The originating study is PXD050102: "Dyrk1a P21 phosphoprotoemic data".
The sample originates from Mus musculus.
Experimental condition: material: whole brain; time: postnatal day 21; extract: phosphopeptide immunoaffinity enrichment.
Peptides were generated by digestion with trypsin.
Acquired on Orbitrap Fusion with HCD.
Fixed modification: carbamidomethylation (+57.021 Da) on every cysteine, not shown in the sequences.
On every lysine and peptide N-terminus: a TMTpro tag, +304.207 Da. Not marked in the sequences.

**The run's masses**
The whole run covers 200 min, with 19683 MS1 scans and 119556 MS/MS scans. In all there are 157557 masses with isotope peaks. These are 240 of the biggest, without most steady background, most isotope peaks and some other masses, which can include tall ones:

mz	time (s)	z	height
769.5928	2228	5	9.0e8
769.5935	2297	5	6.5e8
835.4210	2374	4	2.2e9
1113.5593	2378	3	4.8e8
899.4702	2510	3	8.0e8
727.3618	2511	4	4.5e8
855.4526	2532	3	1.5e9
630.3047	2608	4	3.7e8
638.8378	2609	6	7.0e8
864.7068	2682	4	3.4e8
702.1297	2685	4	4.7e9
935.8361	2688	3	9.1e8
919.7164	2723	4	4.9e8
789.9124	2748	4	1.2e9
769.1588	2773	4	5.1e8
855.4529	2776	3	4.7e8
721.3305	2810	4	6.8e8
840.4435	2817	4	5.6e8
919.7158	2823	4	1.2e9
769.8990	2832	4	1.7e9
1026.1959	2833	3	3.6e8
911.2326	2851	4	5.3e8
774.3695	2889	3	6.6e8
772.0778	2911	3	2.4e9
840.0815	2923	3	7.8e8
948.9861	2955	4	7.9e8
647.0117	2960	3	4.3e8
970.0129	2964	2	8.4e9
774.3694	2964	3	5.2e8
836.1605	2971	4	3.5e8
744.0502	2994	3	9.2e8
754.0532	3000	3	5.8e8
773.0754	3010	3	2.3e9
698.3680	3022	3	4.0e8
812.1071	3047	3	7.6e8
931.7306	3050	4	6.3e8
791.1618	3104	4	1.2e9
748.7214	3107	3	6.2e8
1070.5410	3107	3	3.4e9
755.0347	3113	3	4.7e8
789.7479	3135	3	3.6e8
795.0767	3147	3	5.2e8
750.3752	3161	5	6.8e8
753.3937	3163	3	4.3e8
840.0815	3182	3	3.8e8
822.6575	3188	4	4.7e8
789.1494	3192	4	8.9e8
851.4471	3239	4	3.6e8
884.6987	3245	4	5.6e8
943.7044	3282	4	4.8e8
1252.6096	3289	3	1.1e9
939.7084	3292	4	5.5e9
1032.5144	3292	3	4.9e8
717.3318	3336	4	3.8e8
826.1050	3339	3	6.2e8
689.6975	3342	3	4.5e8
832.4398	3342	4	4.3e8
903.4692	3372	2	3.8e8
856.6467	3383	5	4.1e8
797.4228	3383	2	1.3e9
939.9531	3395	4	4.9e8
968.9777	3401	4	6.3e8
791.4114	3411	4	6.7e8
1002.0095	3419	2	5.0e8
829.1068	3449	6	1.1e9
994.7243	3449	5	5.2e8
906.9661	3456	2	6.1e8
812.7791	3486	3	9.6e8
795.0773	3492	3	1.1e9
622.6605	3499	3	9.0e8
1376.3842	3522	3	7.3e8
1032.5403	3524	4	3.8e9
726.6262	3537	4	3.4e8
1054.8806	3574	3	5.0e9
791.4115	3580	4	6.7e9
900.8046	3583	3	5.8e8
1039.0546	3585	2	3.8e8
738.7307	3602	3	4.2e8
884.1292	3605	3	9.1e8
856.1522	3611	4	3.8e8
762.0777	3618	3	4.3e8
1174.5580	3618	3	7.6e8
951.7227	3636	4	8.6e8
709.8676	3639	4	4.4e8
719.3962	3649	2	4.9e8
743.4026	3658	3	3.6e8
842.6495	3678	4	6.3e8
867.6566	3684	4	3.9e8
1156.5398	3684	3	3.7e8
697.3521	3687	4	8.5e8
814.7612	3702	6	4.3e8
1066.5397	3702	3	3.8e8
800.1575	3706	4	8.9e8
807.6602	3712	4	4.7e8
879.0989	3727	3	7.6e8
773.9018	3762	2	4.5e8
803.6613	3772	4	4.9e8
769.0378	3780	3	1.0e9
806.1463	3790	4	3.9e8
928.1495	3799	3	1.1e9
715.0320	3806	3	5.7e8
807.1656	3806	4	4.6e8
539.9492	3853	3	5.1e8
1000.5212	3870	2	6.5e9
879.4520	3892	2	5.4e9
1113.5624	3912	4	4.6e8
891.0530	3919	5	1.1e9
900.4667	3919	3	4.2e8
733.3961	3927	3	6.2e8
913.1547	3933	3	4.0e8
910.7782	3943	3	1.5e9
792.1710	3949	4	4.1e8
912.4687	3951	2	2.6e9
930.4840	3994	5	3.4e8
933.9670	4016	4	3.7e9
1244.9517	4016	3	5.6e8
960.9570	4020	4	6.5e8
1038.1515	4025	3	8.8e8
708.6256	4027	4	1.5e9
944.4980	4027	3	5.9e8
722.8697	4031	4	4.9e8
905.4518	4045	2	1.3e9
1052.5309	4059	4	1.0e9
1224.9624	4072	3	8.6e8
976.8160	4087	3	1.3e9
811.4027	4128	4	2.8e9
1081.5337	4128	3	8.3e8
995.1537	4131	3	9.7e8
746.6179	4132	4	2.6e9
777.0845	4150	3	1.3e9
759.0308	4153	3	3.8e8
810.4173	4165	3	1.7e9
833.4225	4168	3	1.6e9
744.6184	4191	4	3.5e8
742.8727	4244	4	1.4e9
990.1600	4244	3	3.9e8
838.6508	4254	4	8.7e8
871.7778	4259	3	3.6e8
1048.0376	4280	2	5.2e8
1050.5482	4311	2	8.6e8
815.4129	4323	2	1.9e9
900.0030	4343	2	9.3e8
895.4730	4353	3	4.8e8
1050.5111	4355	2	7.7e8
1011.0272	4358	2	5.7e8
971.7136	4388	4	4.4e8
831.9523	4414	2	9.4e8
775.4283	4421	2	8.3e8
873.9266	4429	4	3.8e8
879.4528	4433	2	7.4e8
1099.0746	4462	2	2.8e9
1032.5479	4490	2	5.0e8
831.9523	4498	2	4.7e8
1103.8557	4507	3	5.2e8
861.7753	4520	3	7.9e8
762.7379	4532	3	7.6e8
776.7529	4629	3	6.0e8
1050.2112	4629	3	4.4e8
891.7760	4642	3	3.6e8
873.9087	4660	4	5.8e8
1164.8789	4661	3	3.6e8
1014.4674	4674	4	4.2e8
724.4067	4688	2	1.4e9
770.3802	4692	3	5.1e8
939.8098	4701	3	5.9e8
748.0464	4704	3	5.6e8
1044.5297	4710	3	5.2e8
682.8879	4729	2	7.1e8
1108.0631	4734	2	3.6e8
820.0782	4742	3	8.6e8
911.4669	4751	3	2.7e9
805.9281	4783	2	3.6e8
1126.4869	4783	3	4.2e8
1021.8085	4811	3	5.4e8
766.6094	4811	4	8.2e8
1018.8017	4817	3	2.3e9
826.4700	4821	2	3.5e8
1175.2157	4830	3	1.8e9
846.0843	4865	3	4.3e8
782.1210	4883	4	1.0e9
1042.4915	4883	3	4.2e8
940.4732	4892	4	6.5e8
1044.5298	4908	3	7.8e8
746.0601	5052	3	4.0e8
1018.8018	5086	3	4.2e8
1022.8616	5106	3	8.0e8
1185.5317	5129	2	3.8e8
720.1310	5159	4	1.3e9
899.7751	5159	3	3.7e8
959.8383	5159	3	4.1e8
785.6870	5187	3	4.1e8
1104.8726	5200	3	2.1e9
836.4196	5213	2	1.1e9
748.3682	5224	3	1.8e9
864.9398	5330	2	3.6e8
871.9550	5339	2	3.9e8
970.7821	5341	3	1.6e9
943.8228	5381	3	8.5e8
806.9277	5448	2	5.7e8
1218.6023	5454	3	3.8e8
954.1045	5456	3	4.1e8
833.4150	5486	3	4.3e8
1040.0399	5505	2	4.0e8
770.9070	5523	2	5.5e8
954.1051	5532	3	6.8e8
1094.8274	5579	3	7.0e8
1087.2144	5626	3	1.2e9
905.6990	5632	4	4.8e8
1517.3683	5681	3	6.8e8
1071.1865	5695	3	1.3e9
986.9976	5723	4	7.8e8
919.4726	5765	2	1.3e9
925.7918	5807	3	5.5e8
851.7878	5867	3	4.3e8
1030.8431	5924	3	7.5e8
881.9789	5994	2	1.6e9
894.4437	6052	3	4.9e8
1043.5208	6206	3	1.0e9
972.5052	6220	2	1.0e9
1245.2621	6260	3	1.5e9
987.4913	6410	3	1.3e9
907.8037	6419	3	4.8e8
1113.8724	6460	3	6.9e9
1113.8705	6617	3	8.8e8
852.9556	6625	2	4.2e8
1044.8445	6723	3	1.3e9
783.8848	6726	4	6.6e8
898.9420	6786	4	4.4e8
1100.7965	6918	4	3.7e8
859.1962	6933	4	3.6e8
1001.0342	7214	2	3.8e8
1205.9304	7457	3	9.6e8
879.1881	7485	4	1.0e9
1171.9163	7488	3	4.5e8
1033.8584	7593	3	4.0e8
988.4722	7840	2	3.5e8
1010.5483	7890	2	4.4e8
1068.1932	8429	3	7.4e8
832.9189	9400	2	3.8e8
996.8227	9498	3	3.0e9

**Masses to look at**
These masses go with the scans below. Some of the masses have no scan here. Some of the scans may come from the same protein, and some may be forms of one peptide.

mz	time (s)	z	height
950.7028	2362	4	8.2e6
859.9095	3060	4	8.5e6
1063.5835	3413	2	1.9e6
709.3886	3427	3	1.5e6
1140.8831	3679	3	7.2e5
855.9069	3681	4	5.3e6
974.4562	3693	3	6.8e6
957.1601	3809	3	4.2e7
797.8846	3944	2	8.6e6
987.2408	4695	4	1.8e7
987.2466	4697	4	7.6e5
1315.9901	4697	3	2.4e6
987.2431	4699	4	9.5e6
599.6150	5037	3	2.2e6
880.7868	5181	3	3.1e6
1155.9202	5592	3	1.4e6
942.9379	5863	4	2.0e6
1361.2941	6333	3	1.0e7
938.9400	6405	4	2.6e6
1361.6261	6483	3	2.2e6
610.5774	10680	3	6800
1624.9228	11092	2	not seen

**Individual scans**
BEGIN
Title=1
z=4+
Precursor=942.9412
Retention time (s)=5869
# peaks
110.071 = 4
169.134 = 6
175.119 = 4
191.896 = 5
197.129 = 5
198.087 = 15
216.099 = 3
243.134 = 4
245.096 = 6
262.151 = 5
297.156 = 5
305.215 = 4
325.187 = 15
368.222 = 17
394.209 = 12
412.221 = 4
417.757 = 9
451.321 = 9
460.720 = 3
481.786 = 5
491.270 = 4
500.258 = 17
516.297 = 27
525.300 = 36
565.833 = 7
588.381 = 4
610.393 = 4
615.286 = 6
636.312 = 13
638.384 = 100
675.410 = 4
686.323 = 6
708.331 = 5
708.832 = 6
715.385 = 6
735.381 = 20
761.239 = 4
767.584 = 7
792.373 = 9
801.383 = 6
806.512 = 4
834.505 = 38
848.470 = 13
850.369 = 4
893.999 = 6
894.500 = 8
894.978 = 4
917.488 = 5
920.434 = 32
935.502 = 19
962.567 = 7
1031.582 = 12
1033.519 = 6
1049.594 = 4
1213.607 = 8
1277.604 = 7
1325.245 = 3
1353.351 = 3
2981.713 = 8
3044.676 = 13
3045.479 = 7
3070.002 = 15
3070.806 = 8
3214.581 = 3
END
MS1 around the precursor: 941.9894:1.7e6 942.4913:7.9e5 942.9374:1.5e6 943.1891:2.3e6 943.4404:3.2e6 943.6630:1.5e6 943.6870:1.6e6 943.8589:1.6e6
Annotated peaks:
- y1, 175.119
- y2, 262.151
- y4, 500.258
- y5, 615.286
- y6, 686.323
- y8, 920.434
- y8^2, 460.720
- y9, 1033.519
- y11, 1277.604
- y15^2, 850.369
- b2, 525.300
- b3, 638.384
- b5, 834.505
- b6, 962.567
- b7, 1049.594
- y11-64, 1213.607
- y15-98^2, 801.383
- b7-18, 1031.582
- a3, 610.393
- a5, 806.512
- int(PV-28), 169.134
- int(PV), 197.129
- int(QS-18), 198.087
- int(QS), 216.099
- int(LE), 243.134
- int(PM(ox)), 245.096
- int(PVQ), 325.187
- int(PVQS), 412.221
- imm H, 110.071
- whole tag, 305.215
Potential peptides: {"GYLPVQSVLESDCSETPASS(ph)PM(ox)LPHADTHSR": "70%", "GYLPVQSVLESDCSETPAS(ph)SPM(ox)LPHADTHSR": "20%"}
The fragments leave the site open.

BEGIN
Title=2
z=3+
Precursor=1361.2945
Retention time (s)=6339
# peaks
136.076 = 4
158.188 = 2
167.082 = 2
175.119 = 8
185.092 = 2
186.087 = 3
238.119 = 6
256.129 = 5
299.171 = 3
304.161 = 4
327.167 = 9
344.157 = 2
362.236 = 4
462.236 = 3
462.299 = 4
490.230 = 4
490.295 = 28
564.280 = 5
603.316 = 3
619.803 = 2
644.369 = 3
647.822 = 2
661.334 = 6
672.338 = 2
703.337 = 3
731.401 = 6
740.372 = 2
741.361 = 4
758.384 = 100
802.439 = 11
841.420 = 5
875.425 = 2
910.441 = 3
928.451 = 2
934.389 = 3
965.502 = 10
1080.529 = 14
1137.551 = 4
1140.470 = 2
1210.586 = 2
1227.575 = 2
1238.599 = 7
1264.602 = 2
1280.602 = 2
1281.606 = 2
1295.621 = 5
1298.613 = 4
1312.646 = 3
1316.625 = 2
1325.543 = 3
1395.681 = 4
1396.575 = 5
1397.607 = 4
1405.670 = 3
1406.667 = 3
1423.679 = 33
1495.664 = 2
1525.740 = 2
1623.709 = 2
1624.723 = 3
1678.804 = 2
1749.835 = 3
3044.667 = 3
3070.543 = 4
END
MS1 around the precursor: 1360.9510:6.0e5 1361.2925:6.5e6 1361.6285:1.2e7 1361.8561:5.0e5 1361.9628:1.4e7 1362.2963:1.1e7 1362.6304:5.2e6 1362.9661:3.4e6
Annotated peaks:
- y1, 175.119
- y2, 304.161
- y4, 564.280
- y5, 661.334
- y6, 758.384
- y9, 1140.470
- y11, 1325.543
- y13, 1495.664
- y15, 1623.709
- b1, 362.236
- b2, 490.295
- b4, 644.369
- b5, 731.401
- b6, 802.439
- b7, 965.502
- b8, 1080.529
- b9, 1137.551
- b10, 1238.599
- b11, 1295.621
- b12, 1423.679
- b15, 1678.804
- b16, 1749.835
- y6-18, 740.372
- y6-17, 741.361
- y7-98, 841.420
- y8-98, 928.451
- y11-98, 1227.575
- y12-98, 1298.613
- y15-98, 1525.740
- b12-18, 1405.670
- a2, 462.299
- a12, 1395.681
- int(PS-18), 167.082
- int(PS), 185.092
- int(GQ), 186.087
- int(PSA-18), 238.119
- int(PSA), 256.129
- int(GAVA), 299.171
- int(PSAA), 327.167
- int(GTGQ), 344.157
- int(PSAAY), 490.230
- int(PSAAYL), 603.316
- imm Y, 136.076
- b12-18 isotope, 1406.667
- y15 isotope, 1624.723
Potential peptides: {"GQPGSAYDGTGQPSAAYLSMSQGAVANANST(ph)PPPYER": "95%"}

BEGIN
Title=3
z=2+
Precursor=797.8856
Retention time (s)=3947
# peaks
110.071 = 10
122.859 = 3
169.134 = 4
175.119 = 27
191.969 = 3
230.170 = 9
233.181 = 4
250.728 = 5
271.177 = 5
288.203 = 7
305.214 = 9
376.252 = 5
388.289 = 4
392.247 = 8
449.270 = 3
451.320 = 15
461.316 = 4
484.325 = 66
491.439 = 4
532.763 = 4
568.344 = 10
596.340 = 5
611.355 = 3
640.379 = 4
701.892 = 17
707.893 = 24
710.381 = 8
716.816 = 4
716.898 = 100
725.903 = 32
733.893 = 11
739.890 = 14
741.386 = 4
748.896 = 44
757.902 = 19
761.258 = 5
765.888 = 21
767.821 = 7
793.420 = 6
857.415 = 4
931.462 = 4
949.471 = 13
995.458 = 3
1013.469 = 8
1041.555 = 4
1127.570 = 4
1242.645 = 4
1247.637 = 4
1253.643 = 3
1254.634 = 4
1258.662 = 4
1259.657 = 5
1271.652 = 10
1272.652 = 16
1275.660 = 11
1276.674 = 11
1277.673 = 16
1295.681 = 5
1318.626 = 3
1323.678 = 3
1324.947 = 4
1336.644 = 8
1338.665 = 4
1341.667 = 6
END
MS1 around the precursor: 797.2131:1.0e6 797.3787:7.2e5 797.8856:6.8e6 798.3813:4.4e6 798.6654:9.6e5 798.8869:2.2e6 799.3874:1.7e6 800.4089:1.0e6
Annotated peaks:
- y1, 175.119
- y2, 288.203
- y4, 484.325
- b1, 392.247
- b2, 449.270
- b3, 596.340
- b5, 710.381
- b6, 857.415
- y2-17, 271.177
- y6-98, 640.379
- b6-64, 793.420
- b8-98, 1013.469
- a3, 568.344
- p-98^2, 748.896
- p-64^2, 765.888
- whole tag, 305.214
Potential peptides: {"SGFGGM(ox)SS(ph)PVIR": "90%", "SGFGGM(ox)S(ph)SPVIR": "5%"}
The fragments leave the site open.

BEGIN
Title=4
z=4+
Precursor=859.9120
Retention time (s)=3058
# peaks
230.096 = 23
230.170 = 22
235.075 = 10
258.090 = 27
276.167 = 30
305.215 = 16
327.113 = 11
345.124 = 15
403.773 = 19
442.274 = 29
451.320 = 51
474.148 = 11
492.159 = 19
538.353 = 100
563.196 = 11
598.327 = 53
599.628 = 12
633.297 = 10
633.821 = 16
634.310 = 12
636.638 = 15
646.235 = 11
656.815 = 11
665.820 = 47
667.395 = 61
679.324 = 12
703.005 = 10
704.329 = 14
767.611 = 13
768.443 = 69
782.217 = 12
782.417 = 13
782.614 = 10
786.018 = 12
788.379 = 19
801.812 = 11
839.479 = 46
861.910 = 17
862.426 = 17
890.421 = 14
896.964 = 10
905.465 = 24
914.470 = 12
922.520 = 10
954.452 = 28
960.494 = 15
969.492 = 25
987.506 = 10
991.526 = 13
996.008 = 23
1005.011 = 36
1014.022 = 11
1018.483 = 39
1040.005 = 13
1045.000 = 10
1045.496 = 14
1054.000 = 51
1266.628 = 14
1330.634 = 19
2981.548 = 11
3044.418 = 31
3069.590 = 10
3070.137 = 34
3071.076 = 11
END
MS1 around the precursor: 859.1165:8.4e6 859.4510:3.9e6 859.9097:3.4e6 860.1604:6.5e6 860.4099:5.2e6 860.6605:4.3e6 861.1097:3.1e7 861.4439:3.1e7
Annotated peaks:
- y1, 451.320
- y2, 538.353
- y3, 667.395
- y4, 768.443
- y5, 839.479
- y9, 1330.634
- y9^2, 665.820
- b1, 442.274
- b9^2, 704.329
- b11^2, 788.379
- b12^2, 861.910
- b13^2, 890.421
- b14^2, 954.452
- b14^3, 636.638
- b15^2, 1018.483
- b15^3, 679.324
- b16^2, 1054.000
- b16^3, 703.005
- y6-64, 922.520
- y6-17, 969.492
- y9-64, 1266.628
- y9-64^2, 633.821
- y9-18^2, 656.815
- b3-98, 598.327
- b14-98^2, 905.465
- b16-98^2, 1005.011
- b16-18^2, 1045.000
- b16-17^2, 1045.496
- int(PC-28), 230.096
- int(SM(ox)), 235.075
- int(PC), 258.090
- int(PCS-18), 327.113
- int(PCS), 345.124
- int(PCSM(ox)), 492.159
- int(PCSM(ox)A), 563.196
- whole tag, 305.215
Potential peptides: {"HSS(ph)PITDREPAFGQQAPCSM(ox)ATESK": "75%", "HS(ph)SPITDREPAFGQQAPCSM(ox)ATESK": "20%"}
The fragments leave the site open.

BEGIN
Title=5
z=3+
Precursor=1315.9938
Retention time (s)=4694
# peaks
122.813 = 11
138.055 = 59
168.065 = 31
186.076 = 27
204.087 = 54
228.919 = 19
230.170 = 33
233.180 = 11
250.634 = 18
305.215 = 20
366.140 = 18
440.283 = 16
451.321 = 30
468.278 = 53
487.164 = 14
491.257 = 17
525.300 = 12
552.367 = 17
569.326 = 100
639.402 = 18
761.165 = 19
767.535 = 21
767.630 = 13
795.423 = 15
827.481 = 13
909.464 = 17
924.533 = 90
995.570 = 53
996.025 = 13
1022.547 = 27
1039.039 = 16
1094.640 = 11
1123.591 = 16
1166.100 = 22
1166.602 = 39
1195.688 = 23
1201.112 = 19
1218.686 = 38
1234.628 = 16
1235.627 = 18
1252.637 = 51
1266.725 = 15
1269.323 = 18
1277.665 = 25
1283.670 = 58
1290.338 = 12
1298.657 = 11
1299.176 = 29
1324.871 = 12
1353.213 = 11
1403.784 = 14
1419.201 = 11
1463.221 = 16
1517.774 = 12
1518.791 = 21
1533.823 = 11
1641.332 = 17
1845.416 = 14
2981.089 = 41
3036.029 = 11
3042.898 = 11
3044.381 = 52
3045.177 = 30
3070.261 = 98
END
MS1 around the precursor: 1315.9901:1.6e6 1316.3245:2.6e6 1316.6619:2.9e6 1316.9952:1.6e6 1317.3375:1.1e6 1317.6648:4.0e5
Annotated peaks:
- y1, 451.321
- y2, 552.367
- y3, 639.402
- y5, 827.481
- y6, 924.533
- y7, 995.570
- y8, 1094.640
- y9, 1195.688
- y10, 1266.725
- y11, 1403.784
- y20^2, 1166.100
- b1, 468.278
- b2, 569.326
- b4, 795.423
- b5, 909.464
- b6, 1022.547
- b7, 1123.591
- b8, 1252.637
- b8-18, 1234.628
- b11-98, 1517.774
- a1, 440.283
- whole tag, 305.215
- y20^2 isotope, 1166.602
- b8-18 isotope, 1235.627
- b11-98 isotope, 1518.791
Potential peptides: {"YTPENLTEPVS(ph)PSASHYGVEHATVAPTSSTK": "98%"}

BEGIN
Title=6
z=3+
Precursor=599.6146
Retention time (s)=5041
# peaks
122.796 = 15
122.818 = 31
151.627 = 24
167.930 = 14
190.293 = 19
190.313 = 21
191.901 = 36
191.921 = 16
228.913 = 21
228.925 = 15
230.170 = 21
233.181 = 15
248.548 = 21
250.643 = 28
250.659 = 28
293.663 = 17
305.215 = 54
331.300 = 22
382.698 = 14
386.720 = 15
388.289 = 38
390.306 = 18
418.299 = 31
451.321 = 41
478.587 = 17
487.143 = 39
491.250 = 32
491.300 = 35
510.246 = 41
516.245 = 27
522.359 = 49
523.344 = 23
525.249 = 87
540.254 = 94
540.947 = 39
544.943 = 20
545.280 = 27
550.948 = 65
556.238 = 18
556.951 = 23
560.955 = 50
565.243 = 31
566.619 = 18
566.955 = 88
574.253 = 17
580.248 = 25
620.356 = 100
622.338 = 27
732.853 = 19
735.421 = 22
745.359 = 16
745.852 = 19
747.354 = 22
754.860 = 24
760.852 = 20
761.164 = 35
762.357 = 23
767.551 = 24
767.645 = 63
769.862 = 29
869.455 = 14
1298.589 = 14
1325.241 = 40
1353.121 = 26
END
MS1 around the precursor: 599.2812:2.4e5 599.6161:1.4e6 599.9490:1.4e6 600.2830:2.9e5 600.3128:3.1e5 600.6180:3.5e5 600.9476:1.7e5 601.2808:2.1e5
Annotated peaks:
- y4, 565.243
- y6-18, 747.354
- y9-18^2, 556.238
- whole tag, 305.215
Potential peptides: {"AFGSCFGLSECTR via the M+1 peak": "55%"}

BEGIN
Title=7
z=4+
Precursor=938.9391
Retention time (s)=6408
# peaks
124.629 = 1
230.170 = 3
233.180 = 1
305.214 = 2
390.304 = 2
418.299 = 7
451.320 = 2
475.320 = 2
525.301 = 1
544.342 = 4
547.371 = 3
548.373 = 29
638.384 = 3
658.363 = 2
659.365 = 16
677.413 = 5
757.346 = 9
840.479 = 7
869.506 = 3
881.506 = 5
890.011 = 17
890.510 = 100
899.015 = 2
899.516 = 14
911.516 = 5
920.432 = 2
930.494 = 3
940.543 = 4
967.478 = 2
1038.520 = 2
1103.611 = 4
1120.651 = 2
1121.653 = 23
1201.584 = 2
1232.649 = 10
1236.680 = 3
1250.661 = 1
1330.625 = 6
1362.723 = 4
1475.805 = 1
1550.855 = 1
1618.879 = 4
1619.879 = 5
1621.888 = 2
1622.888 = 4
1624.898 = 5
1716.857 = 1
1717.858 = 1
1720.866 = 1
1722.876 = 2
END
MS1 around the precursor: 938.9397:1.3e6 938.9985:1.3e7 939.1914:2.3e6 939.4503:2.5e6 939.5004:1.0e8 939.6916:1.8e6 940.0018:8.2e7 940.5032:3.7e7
Annotated peaks:
- y8, 920.432
- b2, 525.301
- b3, 638.384
- y12-98, 1330.625
- whole tag, 305.214
Potential peptides: {"GYLPVQSVLESDCSETPASS(ph)PMLPHADTHSR": "45%"}

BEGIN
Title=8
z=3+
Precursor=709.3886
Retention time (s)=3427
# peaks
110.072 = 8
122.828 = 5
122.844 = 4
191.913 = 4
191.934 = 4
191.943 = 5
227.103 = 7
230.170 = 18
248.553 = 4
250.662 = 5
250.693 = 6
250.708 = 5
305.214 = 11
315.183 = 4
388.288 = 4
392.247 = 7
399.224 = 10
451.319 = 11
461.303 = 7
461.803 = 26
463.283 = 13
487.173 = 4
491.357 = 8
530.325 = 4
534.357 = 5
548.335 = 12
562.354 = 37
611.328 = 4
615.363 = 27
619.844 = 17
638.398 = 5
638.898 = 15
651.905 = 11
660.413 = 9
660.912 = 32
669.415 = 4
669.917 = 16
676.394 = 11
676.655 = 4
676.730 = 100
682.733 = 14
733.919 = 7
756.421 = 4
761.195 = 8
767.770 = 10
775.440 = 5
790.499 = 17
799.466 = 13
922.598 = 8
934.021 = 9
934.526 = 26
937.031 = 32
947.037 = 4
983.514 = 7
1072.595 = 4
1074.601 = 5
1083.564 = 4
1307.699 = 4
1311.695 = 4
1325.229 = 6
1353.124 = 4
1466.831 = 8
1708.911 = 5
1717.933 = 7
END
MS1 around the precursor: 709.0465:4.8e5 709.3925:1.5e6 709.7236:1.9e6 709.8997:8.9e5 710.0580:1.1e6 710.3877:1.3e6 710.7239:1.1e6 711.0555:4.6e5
Annotated peaks:
- y1, 451.319
- y4, 790.499
- y8^2, 615.363
- b1, 392.247
- b2, 463.283
- b3, 562.354
- b9^2, 611.328
- y11-98, 1466.831
- y11-98^2, 733.919
- b6-98, 799.466
- b10-98^2, 619.844
- a3, 534.357
- p-98^3, 676.730
- whole tag, 305.214
Potential peptides: {"SAVPAS(ph)PARDPELK": "99%"}

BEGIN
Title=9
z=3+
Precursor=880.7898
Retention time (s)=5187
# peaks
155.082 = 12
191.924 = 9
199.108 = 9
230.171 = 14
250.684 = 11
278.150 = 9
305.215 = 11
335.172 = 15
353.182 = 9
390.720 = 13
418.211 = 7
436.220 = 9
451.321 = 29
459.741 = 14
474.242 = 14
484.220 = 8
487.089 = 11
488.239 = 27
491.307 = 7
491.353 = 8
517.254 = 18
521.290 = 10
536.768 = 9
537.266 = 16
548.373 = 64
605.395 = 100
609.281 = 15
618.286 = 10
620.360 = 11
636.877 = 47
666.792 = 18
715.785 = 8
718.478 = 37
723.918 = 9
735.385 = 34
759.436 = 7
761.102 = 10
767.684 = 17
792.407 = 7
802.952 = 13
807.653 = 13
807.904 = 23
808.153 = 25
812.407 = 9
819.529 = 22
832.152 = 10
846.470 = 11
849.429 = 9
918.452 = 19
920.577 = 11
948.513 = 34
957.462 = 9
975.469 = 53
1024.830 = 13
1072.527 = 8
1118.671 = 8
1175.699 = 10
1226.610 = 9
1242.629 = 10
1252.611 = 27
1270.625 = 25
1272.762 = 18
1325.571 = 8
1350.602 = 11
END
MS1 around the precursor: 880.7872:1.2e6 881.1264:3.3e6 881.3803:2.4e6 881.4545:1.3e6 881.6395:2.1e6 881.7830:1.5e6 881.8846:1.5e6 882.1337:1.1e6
Annotated peaks:
- y1, 451.321
- y2, 548.373
- y3, 605.395
- y4, 718.478
- y5, 819.529
- y6, 920.577
- y8, 1118.671
- y9, 1175.699
- y10, 1272.762
- y10^2, 636.877
- b2, 521.290
- b3, 620.360
- b4, 735.385
- b5, 792.407
- b6, 849.429
- b7-98, 918.452
- b8-98, 975.469
- b9-98, 1072.527
- b11-98, 1270.625
- b11-18, 1350.602
- int(GP), 155.082
- int(PT), 199.108
- int(GPPT), 353.182
- whole tag, 305.215
Potential peptides: {"SEVDGGS(ph)GPPTPGPTTTLGPK": "99%"}

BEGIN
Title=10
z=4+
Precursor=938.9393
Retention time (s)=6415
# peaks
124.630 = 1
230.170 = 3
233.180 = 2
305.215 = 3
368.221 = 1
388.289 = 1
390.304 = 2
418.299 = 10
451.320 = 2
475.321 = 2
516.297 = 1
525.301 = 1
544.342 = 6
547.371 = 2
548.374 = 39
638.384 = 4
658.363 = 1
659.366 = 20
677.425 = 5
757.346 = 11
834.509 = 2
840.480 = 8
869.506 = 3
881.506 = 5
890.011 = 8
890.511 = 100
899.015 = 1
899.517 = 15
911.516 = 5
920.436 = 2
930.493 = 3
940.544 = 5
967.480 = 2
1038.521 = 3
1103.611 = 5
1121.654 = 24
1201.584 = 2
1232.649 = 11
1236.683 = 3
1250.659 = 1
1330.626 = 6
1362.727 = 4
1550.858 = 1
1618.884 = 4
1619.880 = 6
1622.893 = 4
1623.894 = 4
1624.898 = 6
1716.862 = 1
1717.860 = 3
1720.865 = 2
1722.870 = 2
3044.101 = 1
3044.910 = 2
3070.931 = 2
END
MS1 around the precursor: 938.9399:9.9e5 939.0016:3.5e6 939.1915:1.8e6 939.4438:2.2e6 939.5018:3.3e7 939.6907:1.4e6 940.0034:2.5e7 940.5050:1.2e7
Annotated peaks:
- y8, 920.436
- b2, 525.301
- b3, 638.384
- b5, 834.509
- y12-98, 1330.626
- whole tag, 305.215
Potential peptides: {"GYLPVQSVLESDCSETPASS(ph)PMLPHADTHSR": "35%", "GYLPVQS(ph)VLESDCSETPASSPMLPHADTHSR": "15%"}
The fragments leave the site open.

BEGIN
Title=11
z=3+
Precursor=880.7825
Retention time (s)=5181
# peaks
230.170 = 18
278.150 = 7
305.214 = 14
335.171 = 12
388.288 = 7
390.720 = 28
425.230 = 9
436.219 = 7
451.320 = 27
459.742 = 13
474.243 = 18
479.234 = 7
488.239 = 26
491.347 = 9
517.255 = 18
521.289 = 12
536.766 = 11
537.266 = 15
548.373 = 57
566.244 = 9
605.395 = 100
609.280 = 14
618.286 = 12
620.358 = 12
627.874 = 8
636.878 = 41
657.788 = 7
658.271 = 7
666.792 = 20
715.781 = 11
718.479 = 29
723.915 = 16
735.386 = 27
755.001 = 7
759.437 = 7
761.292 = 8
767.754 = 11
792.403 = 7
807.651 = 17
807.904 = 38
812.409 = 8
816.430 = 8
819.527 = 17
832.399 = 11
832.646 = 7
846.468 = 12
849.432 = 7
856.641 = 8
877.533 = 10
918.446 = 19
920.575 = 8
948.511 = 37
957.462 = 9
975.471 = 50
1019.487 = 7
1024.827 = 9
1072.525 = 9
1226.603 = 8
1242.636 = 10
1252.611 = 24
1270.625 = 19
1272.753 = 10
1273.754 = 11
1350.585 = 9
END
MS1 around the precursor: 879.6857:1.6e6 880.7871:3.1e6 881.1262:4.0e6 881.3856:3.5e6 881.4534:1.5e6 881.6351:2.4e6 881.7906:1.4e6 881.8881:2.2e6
The same precursor as scan 9 and at about the same time. Recurring here: that scan's y1, y2, y3, y4, y5, y6, y10 and y10^2.
Annotated peaks:
- y1, 451.320
- y2, 548.373
- y3, 605.395
- y4, 718.479
- y5, 819.527
- y6, 920.575
- y10, 1272.753
- y10^2, 636.878
- b2, 521.289
- b3, 620.358
- b4, 735.386
- b5, 792.403
- b6, 849.432
- y10-18^2, 627.874
- b7-98, 918.446
- b8-98, 975.471
- b9-98, 1072.525
- b11-98, 1270.625
- b11-18, 1350.585
- whole tag, 305.214
- y10 isotope, 1273.754
Potential peptides: {"SEVDGGS(ph)GPPTPGPTTTLGPK": "99%"}

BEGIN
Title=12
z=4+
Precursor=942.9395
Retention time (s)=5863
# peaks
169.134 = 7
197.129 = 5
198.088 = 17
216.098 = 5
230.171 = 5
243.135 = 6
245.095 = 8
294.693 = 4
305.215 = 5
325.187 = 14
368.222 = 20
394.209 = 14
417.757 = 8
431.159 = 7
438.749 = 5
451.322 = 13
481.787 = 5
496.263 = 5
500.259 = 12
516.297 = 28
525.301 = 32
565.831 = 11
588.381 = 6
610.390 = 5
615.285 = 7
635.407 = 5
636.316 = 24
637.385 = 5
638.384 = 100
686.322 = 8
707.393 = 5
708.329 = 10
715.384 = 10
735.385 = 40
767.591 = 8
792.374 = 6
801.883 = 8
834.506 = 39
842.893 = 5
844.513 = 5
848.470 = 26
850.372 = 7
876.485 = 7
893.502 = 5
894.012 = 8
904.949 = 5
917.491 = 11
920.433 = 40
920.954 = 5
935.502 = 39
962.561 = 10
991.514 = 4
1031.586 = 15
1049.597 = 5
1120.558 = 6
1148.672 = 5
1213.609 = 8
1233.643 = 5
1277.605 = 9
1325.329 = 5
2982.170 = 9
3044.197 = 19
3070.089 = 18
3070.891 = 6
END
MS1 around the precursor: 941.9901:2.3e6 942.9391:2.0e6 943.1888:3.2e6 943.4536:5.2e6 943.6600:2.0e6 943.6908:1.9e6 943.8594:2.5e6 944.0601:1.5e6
Annotated peaks:
- y4, 500.259
- y5, 615.285
- y6, 686.322
- y8, 920.433
- y11, 1277.605
- y15^2, 850.372
- b2, 525.301
- b3, 638.384
- b5, 834.506
- b6, 962.561
- b7, 1049.597
- b8, 1148.672
- y11-64, 1213.609
- b7-18, 1031.586
- a3, 610.390
- int(PVQ), 325.187
- whole tag, 305.215
Potential peptides: {"GYLPVQSVLESDCSETPASS(ph)PM(ox)LPHADTHSR": "55%", "GYLPVQSVLESDCSETPAS(ph)SPM(ox)LPHADTHSR": "15%", "GYLPVQSVLESDCSET(ph)PASSPM(ox)LPHADTHSR": "5%"}
The fragments leave the site open.

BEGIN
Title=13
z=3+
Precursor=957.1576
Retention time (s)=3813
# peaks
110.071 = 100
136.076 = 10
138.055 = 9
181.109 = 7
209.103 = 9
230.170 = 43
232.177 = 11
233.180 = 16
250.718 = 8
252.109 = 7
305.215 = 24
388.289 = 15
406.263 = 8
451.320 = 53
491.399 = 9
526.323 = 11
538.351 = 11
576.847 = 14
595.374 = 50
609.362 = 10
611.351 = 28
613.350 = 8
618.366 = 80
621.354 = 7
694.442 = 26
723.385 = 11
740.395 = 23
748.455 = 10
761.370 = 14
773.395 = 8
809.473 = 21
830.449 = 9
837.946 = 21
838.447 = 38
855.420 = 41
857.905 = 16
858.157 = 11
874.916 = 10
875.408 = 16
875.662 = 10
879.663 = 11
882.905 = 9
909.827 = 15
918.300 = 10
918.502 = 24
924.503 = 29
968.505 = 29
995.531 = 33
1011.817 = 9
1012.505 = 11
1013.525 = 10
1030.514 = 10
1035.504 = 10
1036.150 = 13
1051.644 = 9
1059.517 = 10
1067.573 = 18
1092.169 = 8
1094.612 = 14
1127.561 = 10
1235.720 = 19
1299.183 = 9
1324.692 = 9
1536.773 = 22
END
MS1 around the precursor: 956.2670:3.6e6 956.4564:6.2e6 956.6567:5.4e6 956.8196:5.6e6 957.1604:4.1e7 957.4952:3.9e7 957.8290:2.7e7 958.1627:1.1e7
Annotated peaks:
- y1, 451.320
- y2, 538.351
- y3, 595.374
- y4, 694.442
- y5, 809.473
- y6, 924.503
- y7, 995.531
- y8, 1094.612
- y10, 1324.692
- y12, 1536.773
- b4, 1051.644
- b4^2, 526.323
- b5^2, 576.847
- b8^2, 773.395
- b6-98, 1235.720
- b6-98^2, 618.366
- a1, 406.263
- whole tag, 305.215
Potential peptides: {"EKGQTT(ph)PDTEVADDVGSK": "95%"}

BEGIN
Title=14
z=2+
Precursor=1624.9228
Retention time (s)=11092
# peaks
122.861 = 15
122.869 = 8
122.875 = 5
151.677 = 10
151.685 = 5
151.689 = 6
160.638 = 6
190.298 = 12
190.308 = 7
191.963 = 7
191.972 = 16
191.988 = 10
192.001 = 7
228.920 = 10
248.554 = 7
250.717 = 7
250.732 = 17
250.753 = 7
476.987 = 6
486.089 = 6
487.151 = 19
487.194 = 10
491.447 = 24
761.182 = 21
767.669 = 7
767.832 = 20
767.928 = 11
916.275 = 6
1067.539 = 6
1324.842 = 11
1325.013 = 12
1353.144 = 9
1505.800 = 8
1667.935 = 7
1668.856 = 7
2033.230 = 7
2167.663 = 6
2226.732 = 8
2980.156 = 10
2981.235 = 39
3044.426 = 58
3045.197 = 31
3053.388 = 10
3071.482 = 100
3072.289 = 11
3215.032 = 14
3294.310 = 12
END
Annotated peaks: none made
Potential peptides: none found

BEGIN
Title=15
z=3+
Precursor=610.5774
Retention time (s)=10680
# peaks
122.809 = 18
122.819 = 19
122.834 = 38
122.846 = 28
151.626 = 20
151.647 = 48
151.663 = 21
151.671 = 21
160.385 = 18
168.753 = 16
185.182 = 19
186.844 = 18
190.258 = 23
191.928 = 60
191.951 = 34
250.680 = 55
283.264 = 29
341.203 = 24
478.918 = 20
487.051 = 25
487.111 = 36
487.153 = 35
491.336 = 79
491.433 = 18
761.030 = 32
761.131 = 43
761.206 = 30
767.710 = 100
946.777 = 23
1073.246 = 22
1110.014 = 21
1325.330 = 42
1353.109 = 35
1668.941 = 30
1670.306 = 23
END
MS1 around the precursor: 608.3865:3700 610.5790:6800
Annotated peaks: none made
Potential peptides: no reliable match

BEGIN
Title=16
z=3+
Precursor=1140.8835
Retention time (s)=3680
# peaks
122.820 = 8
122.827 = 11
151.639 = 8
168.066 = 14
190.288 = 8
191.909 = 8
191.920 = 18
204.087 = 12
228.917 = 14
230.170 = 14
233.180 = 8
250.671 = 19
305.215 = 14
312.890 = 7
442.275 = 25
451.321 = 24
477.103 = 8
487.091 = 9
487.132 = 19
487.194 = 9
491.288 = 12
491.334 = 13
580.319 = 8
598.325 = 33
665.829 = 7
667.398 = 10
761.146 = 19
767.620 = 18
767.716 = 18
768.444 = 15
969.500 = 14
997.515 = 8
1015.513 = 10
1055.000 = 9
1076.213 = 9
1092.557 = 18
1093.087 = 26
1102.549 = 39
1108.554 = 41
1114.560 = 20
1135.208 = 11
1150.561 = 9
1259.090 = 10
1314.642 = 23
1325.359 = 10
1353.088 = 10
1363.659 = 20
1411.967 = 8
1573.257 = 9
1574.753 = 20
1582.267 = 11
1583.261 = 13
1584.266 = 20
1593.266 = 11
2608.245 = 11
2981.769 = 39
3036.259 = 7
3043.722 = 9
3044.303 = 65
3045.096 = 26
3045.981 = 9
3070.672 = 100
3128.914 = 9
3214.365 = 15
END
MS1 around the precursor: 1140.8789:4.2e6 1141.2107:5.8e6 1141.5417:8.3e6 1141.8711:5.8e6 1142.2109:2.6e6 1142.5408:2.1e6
Annotated peaks:
- y1, 451.321
- y3, 667.398
- y4, 768.444
- y9, 1314.642
- b1, 442.275
- b3-98, 598.325
- b15-98^2, 969.500
- p-17^3, 1135.208
- whole tag, 305.215
Potential peptides: {"HSS(ph)PITDREPAFGQQAPCSMATESK": "70%", "HS(ph)SPITDREPAFGQQAPCSMATESK": "15%", "HSSPIT(ph)DREPAFGQQAPCSMATESK": "5%"}
The fragments leave the site open.

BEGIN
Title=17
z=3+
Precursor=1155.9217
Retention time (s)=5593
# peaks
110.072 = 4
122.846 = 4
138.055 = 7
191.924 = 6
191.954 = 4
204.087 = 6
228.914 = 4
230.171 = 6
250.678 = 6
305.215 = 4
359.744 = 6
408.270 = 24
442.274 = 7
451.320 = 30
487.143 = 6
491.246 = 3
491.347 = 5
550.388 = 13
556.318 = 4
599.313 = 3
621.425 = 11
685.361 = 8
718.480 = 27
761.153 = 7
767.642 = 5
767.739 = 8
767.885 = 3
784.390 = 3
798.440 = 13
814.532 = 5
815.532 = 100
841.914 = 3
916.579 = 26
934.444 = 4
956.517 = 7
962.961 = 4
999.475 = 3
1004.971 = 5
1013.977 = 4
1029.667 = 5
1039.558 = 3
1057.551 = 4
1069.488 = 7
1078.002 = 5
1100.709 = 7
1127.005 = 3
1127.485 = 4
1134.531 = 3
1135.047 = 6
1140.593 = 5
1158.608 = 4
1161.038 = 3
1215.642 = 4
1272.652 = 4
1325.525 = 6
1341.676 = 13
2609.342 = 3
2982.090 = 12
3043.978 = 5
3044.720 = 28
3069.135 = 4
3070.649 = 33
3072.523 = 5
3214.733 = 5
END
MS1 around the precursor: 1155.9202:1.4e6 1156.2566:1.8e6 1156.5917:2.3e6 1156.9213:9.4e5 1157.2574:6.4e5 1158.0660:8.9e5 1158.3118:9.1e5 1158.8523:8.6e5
Annotated peaks:
- y1, 451.320
- y2, 550.388
- y3, 621.425
- y4, 718.480
- y4^2, 359.744
- y5, 815.532
- y5^2, 408.270
- y6, 916.579
- y7, 1029.667
- y8, 1100.709
- b1, 442.274
- b2, 556.318
- b3, 685.361
- b4, 798.440
- b6, 956.517
- b8, 1158.608
- b9, 1215.642
- b10, 1272.652
- b7-18, 1039.558
- b8-18, 1140.593
- b9-18^2, 599.313
- b11-98, 1341.676
- b13-98^2, 784.390
- b16-98^2, 934.444
- b17-98^2, 962.961
- b19-98^2, 1078.002
- b20-98^2, 1134.531
- imm H, 110.072
- whole tag, 305.215
Potential peptides: {"HNELGTTTGGS(ph)PENGEGTELAITPPAVK": "99%"}

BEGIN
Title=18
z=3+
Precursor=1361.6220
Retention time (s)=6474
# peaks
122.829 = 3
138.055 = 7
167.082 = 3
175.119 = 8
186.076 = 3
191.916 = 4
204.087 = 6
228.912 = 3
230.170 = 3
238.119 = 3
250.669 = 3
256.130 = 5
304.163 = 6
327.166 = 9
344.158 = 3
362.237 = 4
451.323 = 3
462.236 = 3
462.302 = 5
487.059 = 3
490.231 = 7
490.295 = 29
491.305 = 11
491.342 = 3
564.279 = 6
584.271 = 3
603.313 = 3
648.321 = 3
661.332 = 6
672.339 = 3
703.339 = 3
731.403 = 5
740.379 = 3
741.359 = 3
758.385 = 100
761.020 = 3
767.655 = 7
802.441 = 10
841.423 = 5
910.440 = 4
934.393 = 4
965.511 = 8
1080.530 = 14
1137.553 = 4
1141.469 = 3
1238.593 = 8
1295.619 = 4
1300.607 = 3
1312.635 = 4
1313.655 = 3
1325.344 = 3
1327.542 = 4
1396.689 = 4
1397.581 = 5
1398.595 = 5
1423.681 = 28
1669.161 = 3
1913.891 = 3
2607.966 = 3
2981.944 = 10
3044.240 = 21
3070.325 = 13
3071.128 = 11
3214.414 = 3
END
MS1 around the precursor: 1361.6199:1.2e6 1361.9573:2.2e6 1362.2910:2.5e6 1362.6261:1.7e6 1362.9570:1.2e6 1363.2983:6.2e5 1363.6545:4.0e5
Annotated peaks:
- y1, 175.119
- y2, 304.163
- y4, 564.279
- y5, 661.332
- y6, 758.385
- b1, 362.237
- b2, 490.295
- b5, 731.403
- b6, 802.441
- b7, 965.511
- b8, 1080.530
- b9, 1137.553
- b10, 1238.593
- b11, 1295.619
- b12, 1423.681
- y6-18, 740.379
- y6-17, 741.359
- y7-98, 841.423
- a2, 462.302
- int(PSA-18), 238.119
- int(PSA), 256.130
- int(PSAA), 327.166
- int(GTGQ), 344.158
- int(PSAAY), 490.231
- int(PPPYE), 584.271
- int(PSAAYL), 603.313
Potential peptides: {"GQPGSAYDGTGQPSAAYLSMSQGAVANANST(ph)PPPYER via the M+1 peak": "55%", "GQPGSAYDGTGQPSAAYLSMSQGAVANAN(deam)S(ph)TPPPYER": "20%", "GQPGSAYDGTGQPSAAYLSMSQGAVAN(deam)ANS(ph)TPPPYER": "5%"}

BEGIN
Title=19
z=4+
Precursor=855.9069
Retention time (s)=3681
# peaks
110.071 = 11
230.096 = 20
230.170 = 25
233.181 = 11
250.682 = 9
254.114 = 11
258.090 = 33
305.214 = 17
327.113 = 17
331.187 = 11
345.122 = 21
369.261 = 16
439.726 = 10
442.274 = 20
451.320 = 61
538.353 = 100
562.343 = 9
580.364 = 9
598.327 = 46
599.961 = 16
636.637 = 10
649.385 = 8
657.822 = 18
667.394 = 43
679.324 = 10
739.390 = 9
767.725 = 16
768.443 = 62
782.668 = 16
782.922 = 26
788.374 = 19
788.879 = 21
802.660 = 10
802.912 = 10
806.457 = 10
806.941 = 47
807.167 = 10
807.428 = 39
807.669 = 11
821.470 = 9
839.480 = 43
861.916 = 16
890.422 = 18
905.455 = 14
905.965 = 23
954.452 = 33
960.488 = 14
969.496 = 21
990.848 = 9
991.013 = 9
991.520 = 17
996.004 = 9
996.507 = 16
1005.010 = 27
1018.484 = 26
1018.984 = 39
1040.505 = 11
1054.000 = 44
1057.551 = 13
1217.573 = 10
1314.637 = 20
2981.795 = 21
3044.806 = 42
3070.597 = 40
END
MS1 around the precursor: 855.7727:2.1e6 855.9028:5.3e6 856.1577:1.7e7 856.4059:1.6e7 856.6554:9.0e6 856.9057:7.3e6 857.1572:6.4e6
Annotated peaks:
- y1, 451.320
- y2, 538.353
- y3, 667.394
- y4, 768.443
- y5, 839.480
- y7, 1057.551
- y8, 1217.573
- y9, 1314.637
- y9^2, 657.822
- b1, 442.274
- b11^2, 788.374
- b12^2, 861.916
- b13^2, 890.422
- b14^2, 954.452
- b14^3, 636.637
- b15^2, 1018.484
- b15^3, 679.324
- b16^2, 1054.000
- y3-18, 649.385
- y5-18, 821.470
- b3-98, 598.327
- b11-98^2, 739.390
- b15-98^2, 969.496
- b16-98^2, 1005.010
- int(PC-28), 230.096
- int(PC), 258.090
- int(PCS-18), 327.113
- int(PCS), 345.122
- imm H, 110.071
- whole tag, 305.214
- b11^2 isotope, 788.879
- b15^2 isotope, 1018.984
Potential peptides: {"HSS(ph)PITDREPAFGQQAPCSMATESK": "75%", "HS(ph)SPITDREPAFGQQAPCSMATESK": "20%"}
The fragments leave the site open.

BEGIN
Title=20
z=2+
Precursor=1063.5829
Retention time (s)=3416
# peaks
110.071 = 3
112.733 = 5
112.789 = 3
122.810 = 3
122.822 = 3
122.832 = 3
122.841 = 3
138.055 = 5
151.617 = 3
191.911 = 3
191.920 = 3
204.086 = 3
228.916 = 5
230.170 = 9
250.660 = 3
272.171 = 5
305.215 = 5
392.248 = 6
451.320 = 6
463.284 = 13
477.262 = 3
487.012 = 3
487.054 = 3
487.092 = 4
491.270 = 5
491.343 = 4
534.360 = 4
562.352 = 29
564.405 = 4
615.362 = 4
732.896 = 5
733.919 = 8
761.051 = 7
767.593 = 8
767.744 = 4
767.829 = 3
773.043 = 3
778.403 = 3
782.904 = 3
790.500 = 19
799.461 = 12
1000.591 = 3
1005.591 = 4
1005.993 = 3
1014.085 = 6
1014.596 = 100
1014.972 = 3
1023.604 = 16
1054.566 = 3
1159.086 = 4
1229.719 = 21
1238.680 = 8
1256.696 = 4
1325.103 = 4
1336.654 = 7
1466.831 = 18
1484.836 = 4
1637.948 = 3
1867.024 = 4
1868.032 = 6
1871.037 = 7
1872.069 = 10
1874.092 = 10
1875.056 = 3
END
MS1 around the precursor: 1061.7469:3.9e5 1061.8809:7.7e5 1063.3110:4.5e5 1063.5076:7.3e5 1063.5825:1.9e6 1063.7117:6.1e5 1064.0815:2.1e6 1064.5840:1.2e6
The same neutral mass as scan 8, in a different charge state and at about the same time. Shared peaks include that scan's b1, b2, b3, y1, y4 and y8^2.
Annotated peaks:
- y1, 451.320
- y2, 564.405
- y4, 790.500
- y8, 1229.719
- y8^2, 615.362
- y11^2, 782.904
- b1, 392.248
- b2, 463.284
- b3, 562.352
- b10, 1336.654
- y11-98, 1466.831
- y11-98^2, 733.919
- b6-98, 799.461
- b10-98, 1238.680
- b12-98^2, 732.896
- a3, 534.360
- p-98^2, 1014.596
- p-18^2, 1054.566
- whole tag, 305.215
Potential peptides: {"SAVPAS(ph)PARDPELK": "99%"}

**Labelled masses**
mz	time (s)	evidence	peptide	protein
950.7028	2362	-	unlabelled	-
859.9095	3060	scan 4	HSS(ph)PITDREPAFGQQAPCSM(ox)ATESK (site uncertain)	Drp2
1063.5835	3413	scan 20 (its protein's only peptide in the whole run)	SAVPAS(ph)PARDPELK	Dmac1 (rests on one peptide)
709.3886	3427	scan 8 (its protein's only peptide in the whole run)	SAVPAS(ph)PARDPELK	Dmac1 (rests on one peptide)
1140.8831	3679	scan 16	HSS(ph)PITDREPAFGQQAPCSMATESK (site uncertain)	Drp2
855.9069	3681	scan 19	HSS(ph)PITDREPAFGQQAPCSMATESK (site uncertain)	Drp2
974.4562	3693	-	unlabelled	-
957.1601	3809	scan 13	EKGQTT(ph)PDTEVADDVGSK	Drp2
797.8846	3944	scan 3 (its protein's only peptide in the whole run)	SGFGGM(ox)SS(ph)PVIR (site uncertain)	Nup107 (rests on one peptide)
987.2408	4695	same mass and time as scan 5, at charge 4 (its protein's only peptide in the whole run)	YTPENLTEPVS(ph)PSASHYGVEHATVAPTSSTK	Yes1 (rests on one peptide)
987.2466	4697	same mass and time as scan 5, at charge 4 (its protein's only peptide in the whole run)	YTPENLTEPVS(ph)PSASHYGVEHATVAPTSSTK	Yes1 (rests on one peptide)
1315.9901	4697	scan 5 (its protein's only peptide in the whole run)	YTPENLTEPVS(ph)PSASHYGVEHATVAPTSSTK	Yes1 (rests on one peptide)
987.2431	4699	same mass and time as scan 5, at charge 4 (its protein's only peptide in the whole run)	YTPENLTEPVS(ph)PSASHYGVEHATVAPTSSTK	Yes1 (rests on one peptide)
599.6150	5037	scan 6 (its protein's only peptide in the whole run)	AFGSCFGLSECTR via the M+1 peak (uncertain)	Gnas, if the peptide is right (rests on one peptide)
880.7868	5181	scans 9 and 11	SEVDGGS(ph)GPPTPGPTTTLGPK	Srcap
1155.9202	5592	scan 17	HNELGTTTGGS(ph)PENGEGTELAITPPAVK	Srcap
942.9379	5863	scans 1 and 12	GYLPVQSVLESDCSETPASS(ph)PM(ox)LPHADTHSR (site uncertain)	Drp2
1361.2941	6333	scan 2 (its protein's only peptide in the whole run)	GQPGSAYDGTGQPSAAYLSMSQGAVANANST(ph)PPPYER	Rbm14 (rests on one peptide)
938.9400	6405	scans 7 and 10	GYLPVQSVLESDCSETPASS(ph)PMLPHADTHSR (only a guess)	Drp2, if the peptide is right
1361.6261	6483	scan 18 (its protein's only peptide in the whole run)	GQPGSAYDGTGQPSAAYLSMSQGAVANANST(ph)PPPYER via the M+1 peak (uncertain)	Rbm14, if the peptide is right (rests on one peptide)
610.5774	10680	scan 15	unlabelled	-
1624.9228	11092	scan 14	unlabelled	-

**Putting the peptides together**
- Scans 1, 4, 13, 16 and 19: 3 peptides of Dystrophin-related protein 2 (Drp2, Q05AA6). These scans cover residues 690-720, 758-782 and 905-922 of its 957 residues. Scans 7, 10 and 12 may belong here too.
- Scans 9, 11 and 17: 2 peptides of Snf2-related CREBBP activator protein (Srcap, A0A087WQ44). These scans cover residues 573-593 and 2875-2902 of its 3271 residues.